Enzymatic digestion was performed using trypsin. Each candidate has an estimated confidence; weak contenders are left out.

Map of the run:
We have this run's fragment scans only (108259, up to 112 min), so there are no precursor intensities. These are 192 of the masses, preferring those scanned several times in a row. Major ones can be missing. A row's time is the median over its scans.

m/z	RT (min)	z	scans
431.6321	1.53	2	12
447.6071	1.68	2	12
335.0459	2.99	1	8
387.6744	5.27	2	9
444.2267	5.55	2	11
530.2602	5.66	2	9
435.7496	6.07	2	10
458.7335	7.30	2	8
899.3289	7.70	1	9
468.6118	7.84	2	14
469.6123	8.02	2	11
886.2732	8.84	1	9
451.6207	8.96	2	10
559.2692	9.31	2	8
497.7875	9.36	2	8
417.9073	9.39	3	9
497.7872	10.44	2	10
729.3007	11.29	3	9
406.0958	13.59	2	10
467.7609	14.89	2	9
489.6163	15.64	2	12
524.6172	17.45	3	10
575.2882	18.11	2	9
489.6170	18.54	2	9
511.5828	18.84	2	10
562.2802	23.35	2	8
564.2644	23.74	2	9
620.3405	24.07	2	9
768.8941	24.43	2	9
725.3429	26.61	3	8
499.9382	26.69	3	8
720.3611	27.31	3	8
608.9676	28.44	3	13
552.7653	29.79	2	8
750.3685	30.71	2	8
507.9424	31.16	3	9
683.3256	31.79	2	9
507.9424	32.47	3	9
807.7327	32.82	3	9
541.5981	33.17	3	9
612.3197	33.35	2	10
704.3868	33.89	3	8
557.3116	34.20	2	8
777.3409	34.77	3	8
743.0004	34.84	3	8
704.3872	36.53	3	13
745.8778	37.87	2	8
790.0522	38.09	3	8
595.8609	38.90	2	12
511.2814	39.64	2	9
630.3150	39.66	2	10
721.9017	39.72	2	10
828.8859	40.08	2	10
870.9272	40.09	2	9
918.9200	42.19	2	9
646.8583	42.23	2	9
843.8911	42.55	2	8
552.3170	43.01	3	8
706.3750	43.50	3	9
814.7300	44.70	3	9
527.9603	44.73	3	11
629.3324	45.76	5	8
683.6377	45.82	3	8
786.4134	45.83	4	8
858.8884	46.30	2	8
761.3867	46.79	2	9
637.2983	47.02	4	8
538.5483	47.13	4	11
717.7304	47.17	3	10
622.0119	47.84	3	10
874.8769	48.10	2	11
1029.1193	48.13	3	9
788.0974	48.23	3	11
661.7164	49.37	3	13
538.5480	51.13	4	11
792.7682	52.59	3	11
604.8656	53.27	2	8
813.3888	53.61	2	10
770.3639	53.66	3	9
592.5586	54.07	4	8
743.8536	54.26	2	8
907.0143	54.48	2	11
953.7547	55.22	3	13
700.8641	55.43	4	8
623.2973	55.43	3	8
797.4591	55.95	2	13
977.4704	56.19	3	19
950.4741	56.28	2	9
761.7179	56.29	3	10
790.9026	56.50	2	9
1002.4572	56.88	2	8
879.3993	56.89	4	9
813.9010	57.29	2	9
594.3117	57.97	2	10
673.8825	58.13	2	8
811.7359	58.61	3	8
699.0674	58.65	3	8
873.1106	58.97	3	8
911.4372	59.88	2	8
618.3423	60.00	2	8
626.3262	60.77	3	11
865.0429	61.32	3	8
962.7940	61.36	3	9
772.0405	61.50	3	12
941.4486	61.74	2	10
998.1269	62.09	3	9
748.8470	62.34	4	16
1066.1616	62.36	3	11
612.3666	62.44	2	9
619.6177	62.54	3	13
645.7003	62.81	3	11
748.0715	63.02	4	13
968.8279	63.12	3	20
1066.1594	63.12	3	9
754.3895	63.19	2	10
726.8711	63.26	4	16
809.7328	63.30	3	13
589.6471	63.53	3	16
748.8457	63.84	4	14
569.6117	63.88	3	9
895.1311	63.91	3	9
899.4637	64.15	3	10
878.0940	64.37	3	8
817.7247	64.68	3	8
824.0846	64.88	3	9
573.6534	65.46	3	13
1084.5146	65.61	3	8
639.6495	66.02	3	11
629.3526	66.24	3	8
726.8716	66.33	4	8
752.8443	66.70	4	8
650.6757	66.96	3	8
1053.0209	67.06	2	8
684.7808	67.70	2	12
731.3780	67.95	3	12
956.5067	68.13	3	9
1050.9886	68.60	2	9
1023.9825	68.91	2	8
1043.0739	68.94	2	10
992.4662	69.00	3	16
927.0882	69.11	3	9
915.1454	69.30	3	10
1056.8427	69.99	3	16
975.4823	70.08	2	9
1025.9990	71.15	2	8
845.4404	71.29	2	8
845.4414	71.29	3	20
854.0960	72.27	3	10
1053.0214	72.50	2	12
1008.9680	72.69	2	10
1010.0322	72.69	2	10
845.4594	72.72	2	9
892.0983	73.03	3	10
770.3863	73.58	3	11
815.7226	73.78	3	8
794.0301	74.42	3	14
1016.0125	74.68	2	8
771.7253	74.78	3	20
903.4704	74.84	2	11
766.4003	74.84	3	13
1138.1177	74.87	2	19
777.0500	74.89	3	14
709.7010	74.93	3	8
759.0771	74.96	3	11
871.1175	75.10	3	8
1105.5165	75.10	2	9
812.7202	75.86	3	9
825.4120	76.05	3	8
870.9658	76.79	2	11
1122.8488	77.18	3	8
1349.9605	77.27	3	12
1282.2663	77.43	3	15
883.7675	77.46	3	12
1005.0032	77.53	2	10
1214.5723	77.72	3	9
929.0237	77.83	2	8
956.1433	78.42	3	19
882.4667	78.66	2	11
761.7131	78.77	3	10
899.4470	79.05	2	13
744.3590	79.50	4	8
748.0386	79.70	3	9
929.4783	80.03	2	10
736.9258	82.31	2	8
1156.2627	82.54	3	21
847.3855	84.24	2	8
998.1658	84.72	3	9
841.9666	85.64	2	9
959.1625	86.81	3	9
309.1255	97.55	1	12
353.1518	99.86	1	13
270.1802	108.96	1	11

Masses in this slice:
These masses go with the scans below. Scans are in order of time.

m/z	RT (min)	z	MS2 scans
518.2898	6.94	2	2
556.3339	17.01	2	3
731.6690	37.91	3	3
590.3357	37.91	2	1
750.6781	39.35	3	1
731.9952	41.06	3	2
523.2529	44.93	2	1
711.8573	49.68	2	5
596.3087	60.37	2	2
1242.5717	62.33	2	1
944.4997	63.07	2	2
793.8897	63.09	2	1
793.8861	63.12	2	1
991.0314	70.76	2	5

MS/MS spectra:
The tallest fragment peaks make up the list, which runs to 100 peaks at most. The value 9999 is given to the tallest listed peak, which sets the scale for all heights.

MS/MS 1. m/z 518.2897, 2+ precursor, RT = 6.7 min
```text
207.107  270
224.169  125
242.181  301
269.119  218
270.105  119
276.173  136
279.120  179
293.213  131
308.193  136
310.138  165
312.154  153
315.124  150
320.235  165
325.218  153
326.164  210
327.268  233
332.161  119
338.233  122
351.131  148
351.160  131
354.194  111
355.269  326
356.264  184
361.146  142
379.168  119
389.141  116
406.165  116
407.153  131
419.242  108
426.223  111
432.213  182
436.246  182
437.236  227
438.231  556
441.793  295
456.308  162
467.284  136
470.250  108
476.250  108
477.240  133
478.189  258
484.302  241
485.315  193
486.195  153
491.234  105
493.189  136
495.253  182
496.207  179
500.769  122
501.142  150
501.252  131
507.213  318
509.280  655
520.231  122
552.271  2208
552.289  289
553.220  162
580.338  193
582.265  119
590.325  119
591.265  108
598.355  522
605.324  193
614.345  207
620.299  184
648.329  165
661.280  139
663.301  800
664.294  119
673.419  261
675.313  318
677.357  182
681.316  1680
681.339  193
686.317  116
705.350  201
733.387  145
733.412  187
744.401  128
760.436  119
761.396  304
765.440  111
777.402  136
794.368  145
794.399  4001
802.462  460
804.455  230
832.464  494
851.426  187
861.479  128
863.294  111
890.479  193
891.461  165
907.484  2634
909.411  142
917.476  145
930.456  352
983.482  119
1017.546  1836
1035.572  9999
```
Best candidate: none found

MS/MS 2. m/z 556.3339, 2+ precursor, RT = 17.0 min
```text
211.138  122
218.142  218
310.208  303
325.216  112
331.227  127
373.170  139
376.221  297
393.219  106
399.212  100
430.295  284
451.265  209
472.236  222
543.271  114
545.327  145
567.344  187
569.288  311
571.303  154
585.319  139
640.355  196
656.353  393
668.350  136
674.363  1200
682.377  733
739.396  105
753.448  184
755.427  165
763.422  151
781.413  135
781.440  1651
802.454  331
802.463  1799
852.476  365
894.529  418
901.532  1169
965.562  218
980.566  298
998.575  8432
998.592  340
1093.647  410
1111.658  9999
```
Best candidate: LPVKEDVIAK - 0.99
Fragment annotation: 331.227 [y3], 430.295 [y4], 545.327 [y5], 674.363 [y6], 802.463 [y7], 901.532 [y8], 451.265 [y8(2+)], 998.592 [y9], 310.208 [b3], 567.344 [b5], 682.377 [b6], 781.440 [b7], 894.529 [b8], 965.562 [b9], 656.353 [y6-H2O], 393.219 [y7-NH3(2+)], 980.566 [y9-H2O], 763.422 [b7-H2O], 753.448 [a7], 373.170 [internal-KED], 472.236 [internal-VKED], 569.288 [internal-PVKED]

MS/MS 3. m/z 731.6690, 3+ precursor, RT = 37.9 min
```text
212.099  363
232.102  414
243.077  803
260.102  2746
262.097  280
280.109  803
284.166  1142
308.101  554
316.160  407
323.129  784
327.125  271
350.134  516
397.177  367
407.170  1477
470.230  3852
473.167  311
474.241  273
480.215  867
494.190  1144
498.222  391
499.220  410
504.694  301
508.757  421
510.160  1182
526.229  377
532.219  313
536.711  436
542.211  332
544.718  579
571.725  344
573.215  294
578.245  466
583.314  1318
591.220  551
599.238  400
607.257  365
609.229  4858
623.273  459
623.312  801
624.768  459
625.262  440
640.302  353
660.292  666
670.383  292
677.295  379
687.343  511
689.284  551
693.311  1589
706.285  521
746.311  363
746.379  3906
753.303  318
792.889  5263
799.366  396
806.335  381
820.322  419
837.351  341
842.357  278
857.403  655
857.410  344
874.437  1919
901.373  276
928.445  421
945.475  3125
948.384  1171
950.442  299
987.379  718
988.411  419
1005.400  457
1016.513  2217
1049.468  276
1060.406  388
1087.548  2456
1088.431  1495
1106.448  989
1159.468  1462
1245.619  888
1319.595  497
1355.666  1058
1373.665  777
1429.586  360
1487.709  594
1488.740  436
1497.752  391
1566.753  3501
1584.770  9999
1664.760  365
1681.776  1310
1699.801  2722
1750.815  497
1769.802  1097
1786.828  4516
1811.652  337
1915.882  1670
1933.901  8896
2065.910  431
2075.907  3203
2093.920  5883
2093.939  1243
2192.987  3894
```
Best candidate: VC(+57.02)FSDPNQGTAAAQYIGEHK - 0.99
Fragment annotation: 284.166 [y2], 470.230 [y4], 583.314 [y5], 746.379 [y6], 874.437 [y7], 945.475 [y8], 1016.513 [y9], 508.757 [y9(2+)], 1087.548 [y10], 1245.619 [y12], 623.312 [y12(2+)], 1373.665 [y13], 687.343 [y13(2+)], 1487.709 [y14], 1584.770 [y15], 792.889 [y15(2+)], 1699.801 [y16], 1786.828 [y17], 1933.901 [y18], 2093.939 [y19], 260.102 [b2], 407.170 [b3], 609.229 [b5], 706.285 [b6], 820.322 [b7], 948.384 [b8], 1005.400 [b9], 1106.448 [b10], 857.410 [y7-NH3], 928.445 [y8-NH3], 1355.666 [y13-H2O], 1566.753 [y15-H2O], 1681.776 [y16-H2O], 1769.802 [y17-NH3], 1915.882 [y18-H2O], 2075.907 [y19-H2O], 591.220 [b5-H2O], 1088.431 [b10-H2O], 1159.468 [b11-H2O], 2192.987 [precursor], 350.134 [internal-FSD], 510.160 [internal-C(+57.02)FSD]

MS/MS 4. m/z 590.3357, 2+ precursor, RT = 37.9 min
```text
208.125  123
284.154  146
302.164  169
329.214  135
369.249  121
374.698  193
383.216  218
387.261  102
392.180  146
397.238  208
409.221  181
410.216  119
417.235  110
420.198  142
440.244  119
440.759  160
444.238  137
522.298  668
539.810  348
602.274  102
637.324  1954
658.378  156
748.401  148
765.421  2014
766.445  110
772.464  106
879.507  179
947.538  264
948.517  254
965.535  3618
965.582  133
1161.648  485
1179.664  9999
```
Best candidate: TISLKDLYAR - 0.99
Fragment annotation: 409.221 [y3], 522.298 [y4], 637.324 [y5], 765.421 [y6], 383.216 [y6(2+)], 965.535 [y8], 539.810 [y9(2+)], 302.164 [b3], 658.378 [b6], 748.401 [y6-NH3], 374.698 [y6-NH3(2+)], 947.538 [y8-H2O], 948.517 [y8-NH3], 284.154 [b3-H2O], 397.238 [b4-H2O], 1179.664 [precursor], 329.214 [internal-SLK], 392.180 [internal-DLY]

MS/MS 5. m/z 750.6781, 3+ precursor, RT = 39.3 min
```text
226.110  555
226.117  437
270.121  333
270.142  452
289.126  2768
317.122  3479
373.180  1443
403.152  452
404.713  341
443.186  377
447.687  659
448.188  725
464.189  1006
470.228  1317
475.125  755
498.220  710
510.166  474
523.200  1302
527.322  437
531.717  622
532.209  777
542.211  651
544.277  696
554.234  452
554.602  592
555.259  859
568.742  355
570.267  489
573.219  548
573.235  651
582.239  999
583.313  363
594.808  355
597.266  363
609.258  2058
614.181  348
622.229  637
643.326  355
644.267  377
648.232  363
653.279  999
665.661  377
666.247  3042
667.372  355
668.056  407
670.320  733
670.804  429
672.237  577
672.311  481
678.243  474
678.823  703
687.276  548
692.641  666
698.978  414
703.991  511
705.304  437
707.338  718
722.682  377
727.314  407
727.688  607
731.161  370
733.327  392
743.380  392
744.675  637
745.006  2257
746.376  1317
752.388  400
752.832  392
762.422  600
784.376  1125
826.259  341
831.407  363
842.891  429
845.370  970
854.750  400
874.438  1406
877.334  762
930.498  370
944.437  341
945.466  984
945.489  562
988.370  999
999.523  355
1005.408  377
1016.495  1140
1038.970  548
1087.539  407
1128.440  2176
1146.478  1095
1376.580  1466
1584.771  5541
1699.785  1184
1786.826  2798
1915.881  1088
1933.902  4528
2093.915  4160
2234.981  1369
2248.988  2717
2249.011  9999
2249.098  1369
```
Compared with scan 3, this peptide measures about 57.03 Da heavier. Shared peaks include scan 3's y8, y9, y10, y15, y16, y17, y18 and y19. Shifted by that mass: that scan's b2 to 317.122, b3 to 464.189, b5 to 666.247, b7 to 877.334, b8 to 1005.408.
Best candidate: (+57.02)-VC(+57.02)FSDPNQGTAAAQYIGEHK - 0.80
Fragment annotation: 470.228 [y4], 583.313 [y5], 746.376 [y6], 874.438 [y7], 945.489 [y8], 1016.495 [y9], 1087.539 [y10], 544.277 [y10(2+)], 594.808 [y11(2+)], 1584.771 [y15], 1699.785 [y16], 1786.826 [y17], 1933.902 [y18], 2093.915 [y19], 317.122 [b2], 464.189 [b3], 666.247 [b5], 877.334 [b7], 1005.408 [b8], 1376.580 [b13], 678.823 [y13-NH3(2+)], 784.376 [y15-NH3(2+)], 1915.881 [y18-H2O], 1038.970 [y19-NH3(2+)], 648.232 [b5-H2O], 988.370 [b8-NH3], 289.126 [a2], 744.675 [precursor-H2O(3+)], 745.006 [precursor-NH3(3+)]

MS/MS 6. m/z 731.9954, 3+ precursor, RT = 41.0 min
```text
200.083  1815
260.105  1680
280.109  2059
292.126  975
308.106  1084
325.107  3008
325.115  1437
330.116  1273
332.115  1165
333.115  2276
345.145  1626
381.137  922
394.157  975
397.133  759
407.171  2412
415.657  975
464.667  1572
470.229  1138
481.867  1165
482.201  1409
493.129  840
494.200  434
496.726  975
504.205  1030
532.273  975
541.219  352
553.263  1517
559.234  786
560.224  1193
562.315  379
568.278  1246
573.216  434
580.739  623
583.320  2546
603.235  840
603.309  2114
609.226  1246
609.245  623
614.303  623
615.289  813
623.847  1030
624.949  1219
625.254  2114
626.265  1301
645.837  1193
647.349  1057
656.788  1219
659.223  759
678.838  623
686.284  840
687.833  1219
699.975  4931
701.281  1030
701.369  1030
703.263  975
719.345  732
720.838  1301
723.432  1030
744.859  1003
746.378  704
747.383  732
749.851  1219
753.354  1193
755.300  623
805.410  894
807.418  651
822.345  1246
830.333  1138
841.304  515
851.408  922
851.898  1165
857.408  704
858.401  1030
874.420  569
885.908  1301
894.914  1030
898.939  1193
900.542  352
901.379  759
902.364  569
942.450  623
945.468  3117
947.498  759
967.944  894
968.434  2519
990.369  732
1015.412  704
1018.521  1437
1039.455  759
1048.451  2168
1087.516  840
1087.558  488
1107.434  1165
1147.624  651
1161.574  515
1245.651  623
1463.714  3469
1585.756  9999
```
Against scan 3, this peptide measures about 0.98 Da heavier. The peaks in common include scan 3's b3, b5, y4, y5, y6, y7, y8 and y10. Shifted by that mass, divided by the ion's charge: that scan's b10 to 1107.434, y13(2+) to 687.833, y15 to 1585.756.
Best candidate: VC(+57.02)FSDPNQ(+0.98)GTAAAQYIGEHK - 0.80; VC(+57.02)FSDPN(+0.98)QGTAAAQYIGEHK - 0.15
Same sequence; the site is what is uncertain.
Fragment annotation for the first candidate: 470.229 [y4], 583.320 [y5], 746.378 [y6], 874.420 [y7], 945.468 [y8], 1087.558 [y10], 687.833 [y13(2+)], 744.859 [y14(2+)], 1585.756 [y15], 967.944 [y18(2+)], 260.105 [b2], 407.171 [b3], 494.200 [b4], 609.226 [b5], 1107.434 [b10], 857.408 [y7-NH3], 614.303 [y12-H2O(2+)], 678.838 [y13-H2O(2+)], 885.908 [y17-NH3(2+)], 1039.455 [y19-NH3(2+)]

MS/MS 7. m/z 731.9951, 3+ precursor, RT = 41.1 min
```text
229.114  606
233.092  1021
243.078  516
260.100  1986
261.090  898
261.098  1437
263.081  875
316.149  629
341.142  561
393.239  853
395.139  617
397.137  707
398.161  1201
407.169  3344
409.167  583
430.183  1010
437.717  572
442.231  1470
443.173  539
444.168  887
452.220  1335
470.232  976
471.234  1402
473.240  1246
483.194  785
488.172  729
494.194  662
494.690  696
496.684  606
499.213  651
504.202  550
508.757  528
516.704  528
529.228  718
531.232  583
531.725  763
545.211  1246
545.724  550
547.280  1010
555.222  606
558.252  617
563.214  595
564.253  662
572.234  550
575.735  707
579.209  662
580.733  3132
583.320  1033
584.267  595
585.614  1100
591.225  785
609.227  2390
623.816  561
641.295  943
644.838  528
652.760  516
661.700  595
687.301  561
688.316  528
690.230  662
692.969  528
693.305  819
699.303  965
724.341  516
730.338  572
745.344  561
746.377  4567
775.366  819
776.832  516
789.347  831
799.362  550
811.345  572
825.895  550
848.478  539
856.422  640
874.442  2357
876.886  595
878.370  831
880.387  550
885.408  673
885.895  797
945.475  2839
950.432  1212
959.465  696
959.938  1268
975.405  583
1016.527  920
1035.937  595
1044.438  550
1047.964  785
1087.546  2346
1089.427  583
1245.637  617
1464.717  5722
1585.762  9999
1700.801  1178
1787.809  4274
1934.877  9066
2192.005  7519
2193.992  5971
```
Best candidate: VC(+57.02)FSDPNQ(+0.98)GTAAAQYIGEHK - 0.50; VC(+57.02)FSDPN(+0.98)QGTAAAQYIGEHK - 0.45
Same sequence; the site is what is uncertain.
Fragment annotation for the first candidate: 470.232 [y4], 583.320 [y5], 746.377 [y6], 874.442 [y7], 437.717 [y7(2+)], 945.475 [y8], 473.240 [y8(2+)], 1016.527 [y9], 508.757 [y9(2+)], 1087.546 [y10], 1245.637 [y12], 1585.762 [y15], 1700.801 [y16], 1787.809 [y17], 1934.877 [y18], 1047.964 [y19(2+)], 260.100 [b2], 407.169 [b3], 609.227 [b5], 452.220 [y4-H2O], 856.422 [y7-H2O], 885.408 [y17-H2O(2+)], 885.895 [y17-NH3(2+)], 591.225 [b5-H2O], 1089.427 [b10-H2O], 341.142 [internal-PNQ(+0.98)], 395.139 [internal-C(+57.02)FS], 499.213 [internal-PNQ(+0.98)GT]

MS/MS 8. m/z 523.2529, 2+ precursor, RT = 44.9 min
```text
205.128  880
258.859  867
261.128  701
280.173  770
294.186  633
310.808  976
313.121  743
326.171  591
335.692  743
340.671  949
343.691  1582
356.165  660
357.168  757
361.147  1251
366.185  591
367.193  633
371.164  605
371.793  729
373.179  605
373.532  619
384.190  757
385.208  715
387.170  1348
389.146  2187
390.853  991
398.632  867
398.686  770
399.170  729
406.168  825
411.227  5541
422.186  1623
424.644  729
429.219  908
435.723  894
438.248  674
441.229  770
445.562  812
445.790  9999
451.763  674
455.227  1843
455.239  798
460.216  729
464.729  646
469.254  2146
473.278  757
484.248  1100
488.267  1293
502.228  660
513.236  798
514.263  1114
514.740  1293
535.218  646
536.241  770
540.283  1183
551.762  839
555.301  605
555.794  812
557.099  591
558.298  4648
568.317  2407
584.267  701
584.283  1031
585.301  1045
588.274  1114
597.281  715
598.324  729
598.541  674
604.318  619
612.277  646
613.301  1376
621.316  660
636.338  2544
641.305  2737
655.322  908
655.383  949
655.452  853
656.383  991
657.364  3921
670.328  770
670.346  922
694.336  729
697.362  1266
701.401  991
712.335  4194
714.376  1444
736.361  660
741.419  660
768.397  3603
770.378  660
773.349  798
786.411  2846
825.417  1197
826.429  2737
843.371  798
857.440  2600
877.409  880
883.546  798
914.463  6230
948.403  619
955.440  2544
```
Best candidate: MGAEVFHALA - 0.99
Fragment annotation: 411.227 [y4], 558.298 [y5], 657.364 [y6], 786.411 [y7], 857.440 [y8], 429.219 [y8(2+)], 914.463 [y9], 389.146 [b4], 843.371 [b8], 422.186 [b8(2+)], 768.397 [y7-H2O], 361.147 [a4], 514.740 [precursor-NH3(2+)], 356.165 [internal-FHA], 469.254 [internal-FHAL], 513.236 [internal-EVFH]

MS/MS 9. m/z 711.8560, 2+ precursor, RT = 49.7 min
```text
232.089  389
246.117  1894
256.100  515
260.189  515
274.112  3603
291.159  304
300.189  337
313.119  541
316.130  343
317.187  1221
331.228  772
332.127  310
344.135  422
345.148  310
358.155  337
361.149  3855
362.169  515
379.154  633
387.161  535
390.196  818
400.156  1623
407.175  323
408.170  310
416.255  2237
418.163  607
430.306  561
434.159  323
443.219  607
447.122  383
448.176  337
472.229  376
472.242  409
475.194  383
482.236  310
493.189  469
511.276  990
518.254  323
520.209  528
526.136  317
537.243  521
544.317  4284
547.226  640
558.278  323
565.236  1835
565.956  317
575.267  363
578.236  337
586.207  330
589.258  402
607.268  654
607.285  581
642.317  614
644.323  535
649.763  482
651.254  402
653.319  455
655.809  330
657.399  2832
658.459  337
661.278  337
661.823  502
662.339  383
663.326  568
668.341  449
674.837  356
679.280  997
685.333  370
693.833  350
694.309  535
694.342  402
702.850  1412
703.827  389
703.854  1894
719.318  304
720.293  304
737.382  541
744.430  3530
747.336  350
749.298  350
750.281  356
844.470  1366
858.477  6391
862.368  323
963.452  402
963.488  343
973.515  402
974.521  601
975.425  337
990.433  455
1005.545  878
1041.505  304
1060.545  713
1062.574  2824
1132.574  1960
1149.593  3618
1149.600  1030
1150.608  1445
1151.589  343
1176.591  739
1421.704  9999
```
Best candidate: no reliable match

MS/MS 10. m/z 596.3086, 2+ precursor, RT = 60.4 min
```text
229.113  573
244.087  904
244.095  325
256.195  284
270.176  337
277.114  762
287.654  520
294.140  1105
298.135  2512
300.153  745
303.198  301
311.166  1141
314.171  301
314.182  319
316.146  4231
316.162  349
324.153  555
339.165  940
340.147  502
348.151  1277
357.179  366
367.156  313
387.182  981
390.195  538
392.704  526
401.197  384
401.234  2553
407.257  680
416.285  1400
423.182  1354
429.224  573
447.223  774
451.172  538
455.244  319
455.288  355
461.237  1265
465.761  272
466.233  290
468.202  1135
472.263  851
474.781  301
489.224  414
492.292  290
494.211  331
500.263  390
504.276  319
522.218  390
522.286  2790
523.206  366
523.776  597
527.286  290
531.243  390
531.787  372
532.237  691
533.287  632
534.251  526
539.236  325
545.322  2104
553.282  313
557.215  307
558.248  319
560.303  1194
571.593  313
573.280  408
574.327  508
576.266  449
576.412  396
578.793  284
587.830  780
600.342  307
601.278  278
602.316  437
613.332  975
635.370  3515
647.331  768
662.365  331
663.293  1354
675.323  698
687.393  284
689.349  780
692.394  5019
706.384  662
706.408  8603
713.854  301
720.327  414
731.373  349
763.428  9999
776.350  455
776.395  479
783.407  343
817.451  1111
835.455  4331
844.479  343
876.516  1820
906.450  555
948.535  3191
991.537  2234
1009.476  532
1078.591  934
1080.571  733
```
Best candidate: ENLEAIDFLK - 0.95
Fragment annotation: 407.257 [y3], 522.286 [y4], 635.370 [y5], 706.408 [y6], 835.455 [y7], 948.535 [y8], 474.781 [y8(2+)], 531.787 [y9(2+)], 244.095 [b2], 357.179 [b3], 504.276 [y4-H2O], 817.451 [y7-H2O], 465.761 [y8-H2O(2+)], 339.165 [b3-H2O], 340.147 [b3-NH3], 468.202 [b4-H2O], 539.236 [b5-H2O], 300.153 [internal-AID], 314.171 [internal-LEA], 447.223 [internal-AIDF]
Further peaks fit a co-eluting peptide: LSDIAFELVGK (2+, m/z 596.33): 316.146 [b3], 416.285 [y4], 647.331 [b6], 692.394 [y6], 763.428 [y7], 876.516 [y8], 991.537 [y9]

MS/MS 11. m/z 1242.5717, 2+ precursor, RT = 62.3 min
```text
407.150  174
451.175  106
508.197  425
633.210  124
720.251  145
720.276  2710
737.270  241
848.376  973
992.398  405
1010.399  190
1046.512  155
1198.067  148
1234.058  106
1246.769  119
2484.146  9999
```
Best candidate: NEYTNDSSVVLTDVVKPGDTMEA - 0.90
Fragment annotation: 451.175 [y4], 720.276 [y7], 848.376 [y8], 1046.512 [y10], 407.150 [b3], 508.197 [b4], 737.270 [b6], 1010.399 [b9], 1198.067 [b22(2+)], 720.251 [b6-NH3], 992.398 [b9-H2O], 1234.058 [precursor-NH3(2+)]

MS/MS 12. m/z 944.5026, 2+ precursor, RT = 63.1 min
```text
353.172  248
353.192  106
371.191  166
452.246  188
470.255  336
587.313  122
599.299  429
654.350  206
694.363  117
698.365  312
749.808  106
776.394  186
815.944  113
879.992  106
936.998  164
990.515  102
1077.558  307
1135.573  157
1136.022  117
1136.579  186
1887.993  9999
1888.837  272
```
Best candidate: EQLVEVLSTLTDREQK - 0.99
Fragment annotation: 776.394 [y6], 990.515 [y8], 1077.558 [y9], 815.944 [y14(2+)], 879.992 [y15(2+)], 371.191 [b3], 470.255 [b4], 599.299 [b5], 698.365 [b6], 587.313 [y10-NH3(2+)], 452.246 [b4-H2O], 1887.993 [precursor]

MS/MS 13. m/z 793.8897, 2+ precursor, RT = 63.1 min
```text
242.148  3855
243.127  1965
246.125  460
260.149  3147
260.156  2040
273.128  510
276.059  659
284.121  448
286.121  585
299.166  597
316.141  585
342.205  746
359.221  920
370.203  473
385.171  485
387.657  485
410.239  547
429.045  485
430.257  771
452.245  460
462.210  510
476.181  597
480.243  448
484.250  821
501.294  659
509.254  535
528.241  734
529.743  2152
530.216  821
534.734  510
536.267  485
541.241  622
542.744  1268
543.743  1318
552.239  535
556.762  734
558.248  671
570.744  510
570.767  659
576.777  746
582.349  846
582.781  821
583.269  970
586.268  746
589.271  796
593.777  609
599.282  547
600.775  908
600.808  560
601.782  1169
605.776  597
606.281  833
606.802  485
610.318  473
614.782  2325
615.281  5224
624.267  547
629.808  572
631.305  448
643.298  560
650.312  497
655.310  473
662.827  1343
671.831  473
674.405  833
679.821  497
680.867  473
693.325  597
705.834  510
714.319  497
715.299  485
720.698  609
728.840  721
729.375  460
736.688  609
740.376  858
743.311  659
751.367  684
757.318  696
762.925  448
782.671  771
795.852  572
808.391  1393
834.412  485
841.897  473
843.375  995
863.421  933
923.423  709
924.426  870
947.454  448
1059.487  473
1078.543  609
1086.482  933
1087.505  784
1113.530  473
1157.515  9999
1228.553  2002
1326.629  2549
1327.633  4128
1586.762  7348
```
Best candidate: GSNLHDLADYAAVQI - 0.99
Fragment annotation: 260.156 [y2], 359.221 [y3], 430.257 [y4], 501.294 [y5], 1078.543 [y10], 509.254 [b5], 624.267 [b6], 808.391 [b8], 923.423 [b9], 462.210 [b9(2+)], 1086.482 [b10], 543.743 [b10(2+)], 1157.515 [b11], 1228.553 [b12], 614.782 [b12(2+)], 1327.633 [b13], 242.148 [y2-H2O], 342.205 [y3-NH3], 534.734 [b10-H2O(2+)], 570.744 [b11-NH3(2+)], 605.776 [b12-H2O(2+)], 606.281 [b12-NH3(2+)], 655.310 [b13-H2O(2+)], 1586.762 [precursor]

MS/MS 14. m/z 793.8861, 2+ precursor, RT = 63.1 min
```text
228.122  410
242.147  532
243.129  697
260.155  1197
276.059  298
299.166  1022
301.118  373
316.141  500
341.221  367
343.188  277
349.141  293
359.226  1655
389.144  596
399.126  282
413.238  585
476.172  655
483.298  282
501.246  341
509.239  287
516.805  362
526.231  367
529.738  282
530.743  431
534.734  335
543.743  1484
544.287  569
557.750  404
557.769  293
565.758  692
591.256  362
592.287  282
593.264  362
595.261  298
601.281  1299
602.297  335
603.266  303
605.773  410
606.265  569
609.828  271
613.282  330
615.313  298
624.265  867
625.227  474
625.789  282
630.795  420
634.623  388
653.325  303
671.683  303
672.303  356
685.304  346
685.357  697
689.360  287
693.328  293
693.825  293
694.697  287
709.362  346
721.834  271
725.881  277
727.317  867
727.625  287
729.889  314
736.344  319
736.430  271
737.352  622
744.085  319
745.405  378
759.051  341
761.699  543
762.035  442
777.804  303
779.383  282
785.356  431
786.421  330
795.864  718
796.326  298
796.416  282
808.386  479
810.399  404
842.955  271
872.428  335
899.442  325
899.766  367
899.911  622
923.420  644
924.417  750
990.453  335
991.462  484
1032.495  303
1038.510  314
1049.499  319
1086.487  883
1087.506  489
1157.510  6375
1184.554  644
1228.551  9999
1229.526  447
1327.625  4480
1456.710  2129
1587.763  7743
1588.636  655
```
The same precursor as scan 13 and at about the same time. The peaks in common include scan 13's b9, b10, b10(2+), b11, b12, b13, y2 and y3.
Best candidate: GSNLHDLADYAAVQI - 0.99
Fragment annotation: 260.155 [y2], 359.226 [y3], 779.383 [y7], 509.239 [b5], 624.265 [b6], 737.352 [b7], 808.386 [b8], 923.420 [b9], 1086.487 [b10], 543.743 [b10(2+)], 1157.510 [b11], 1228.551 [b12], 1327.625 [b13], 242.147 [y2-H2O], 243.129 [y2-NH3], 413.238 [y4-NH3], 606.265 [b6-H2O], 534.734 [b10-H2O(2+)], 605.773 [b12-H2O(2+)], 709.362 [a7], 924.417 [b9 iso1]

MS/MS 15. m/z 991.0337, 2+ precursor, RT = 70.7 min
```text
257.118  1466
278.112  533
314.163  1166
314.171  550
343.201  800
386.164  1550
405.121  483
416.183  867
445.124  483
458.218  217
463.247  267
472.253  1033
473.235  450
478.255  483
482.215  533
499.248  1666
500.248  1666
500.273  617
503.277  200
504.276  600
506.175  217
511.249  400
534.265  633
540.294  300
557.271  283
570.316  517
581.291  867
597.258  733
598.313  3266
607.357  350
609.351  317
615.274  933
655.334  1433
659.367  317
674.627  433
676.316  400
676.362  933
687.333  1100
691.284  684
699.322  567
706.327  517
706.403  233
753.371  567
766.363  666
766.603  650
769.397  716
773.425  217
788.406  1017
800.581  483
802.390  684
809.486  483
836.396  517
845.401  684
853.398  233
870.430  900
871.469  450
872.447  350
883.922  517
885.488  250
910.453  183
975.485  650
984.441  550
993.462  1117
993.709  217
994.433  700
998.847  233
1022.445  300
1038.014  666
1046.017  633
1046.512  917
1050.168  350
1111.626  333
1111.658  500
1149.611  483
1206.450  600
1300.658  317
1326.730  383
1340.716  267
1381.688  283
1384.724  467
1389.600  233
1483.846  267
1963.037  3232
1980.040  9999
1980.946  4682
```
Best candidate: NAAELVGNTPLLEVGNLEK - 0.99
Fragment annotation: 503.277 [y4], 659.367 [y6], 788.406 [y7], 1111.626 [y10], 1326.730 [y12], 257.118 [b3], 386.164 [b4], 499.248 [b5], 598.313 [b6], 655.334 [b7], 870.430 [b9], 482.215 [b5-NH3], 581.291 [b6-NH3], 853.398 [b9-NH3], 570.316 [a6]

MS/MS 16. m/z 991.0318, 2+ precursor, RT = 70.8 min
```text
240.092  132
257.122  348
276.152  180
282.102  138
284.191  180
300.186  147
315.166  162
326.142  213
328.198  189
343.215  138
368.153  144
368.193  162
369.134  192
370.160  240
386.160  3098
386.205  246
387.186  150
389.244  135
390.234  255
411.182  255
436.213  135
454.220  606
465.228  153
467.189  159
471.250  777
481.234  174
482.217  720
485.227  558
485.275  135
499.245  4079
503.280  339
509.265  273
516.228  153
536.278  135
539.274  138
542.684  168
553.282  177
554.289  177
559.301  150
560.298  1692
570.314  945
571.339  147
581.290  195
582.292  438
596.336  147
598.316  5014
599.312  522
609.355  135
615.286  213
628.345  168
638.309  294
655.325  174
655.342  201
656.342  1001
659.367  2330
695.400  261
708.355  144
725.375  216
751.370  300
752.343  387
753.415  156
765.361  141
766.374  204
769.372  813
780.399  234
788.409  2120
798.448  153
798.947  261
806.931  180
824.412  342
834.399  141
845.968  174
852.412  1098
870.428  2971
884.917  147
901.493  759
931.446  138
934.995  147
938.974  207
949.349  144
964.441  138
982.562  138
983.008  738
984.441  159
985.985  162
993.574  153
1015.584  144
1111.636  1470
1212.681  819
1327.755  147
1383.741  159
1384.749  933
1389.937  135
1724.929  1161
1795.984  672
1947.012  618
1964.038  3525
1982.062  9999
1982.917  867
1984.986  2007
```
The same precursor as scan 15 and at about the same time. The peaks in common include that scan's b5, b6, b7, b9, y4, y6, y7 and y10.
Best candidate: NAAELVGNTPLLEVGNLEK - 0.99
Fragment annotation: 276.152 [y2], 389.244 [y3], 503.280 [y4], 560.298 [y5], 659.367 [y6], 788.409 [y7], 901.493 [y8], 1111.636 [y10], 1212.681 [y11], 1383.741 [y13], 798.448 [y15(2+)], 1724.929 [y16], 1795.984 [y17], 257.122 [b3], 386.160 [b4], 499.245 [b5], 598.316 [b6], 655.342 [b7], 769.372 [b8], 870.428 [b9], 485.275 [y4-H2O], 240.092 [b3-NH3], 368.153 [b4-H2O], 369.134 [b4-NH3], 481.234 [b5-H2O], 482.217 [b5-NH3], 581.290 [b6-NH3], 638.309 [b7-NH3], 751.370 [b8-H2O], 752.343 [b8-NH3], 852.412 [b9-H2O], 471.250 [a5], 609.355 [internal-PLLEVG], 798.947 [y15(2+) iso1]

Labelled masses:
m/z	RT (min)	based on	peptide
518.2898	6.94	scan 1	unknown
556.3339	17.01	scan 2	LPVKEDVIAK
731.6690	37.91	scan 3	VC(+57.02)FSDPNQGTAAAQYIGEHK
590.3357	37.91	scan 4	TISLKDLYAR
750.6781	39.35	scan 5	(+57.02)-VC(+57.02)FSDPNQGTAAAQYIGEHK (uncertain)
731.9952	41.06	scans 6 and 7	VC(+57.02)FSDPNQ(+0.98)GTAAAQYIGEHK (site uncertain)
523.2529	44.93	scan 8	MGAEVFHALA
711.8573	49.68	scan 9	unknown
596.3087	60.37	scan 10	ENLEAIDFLK
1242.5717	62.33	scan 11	NEYTNDSSVVLTDVVKPGDTMEA
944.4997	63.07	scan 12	EQLVEVLSTLTDREQK
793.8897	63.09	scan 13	GSNLHDLADYAAVQI
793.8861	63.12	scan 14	GSNLHDLADYAAVQI
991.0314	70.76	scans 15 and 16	NAAELVGNTPLLEVGNLEK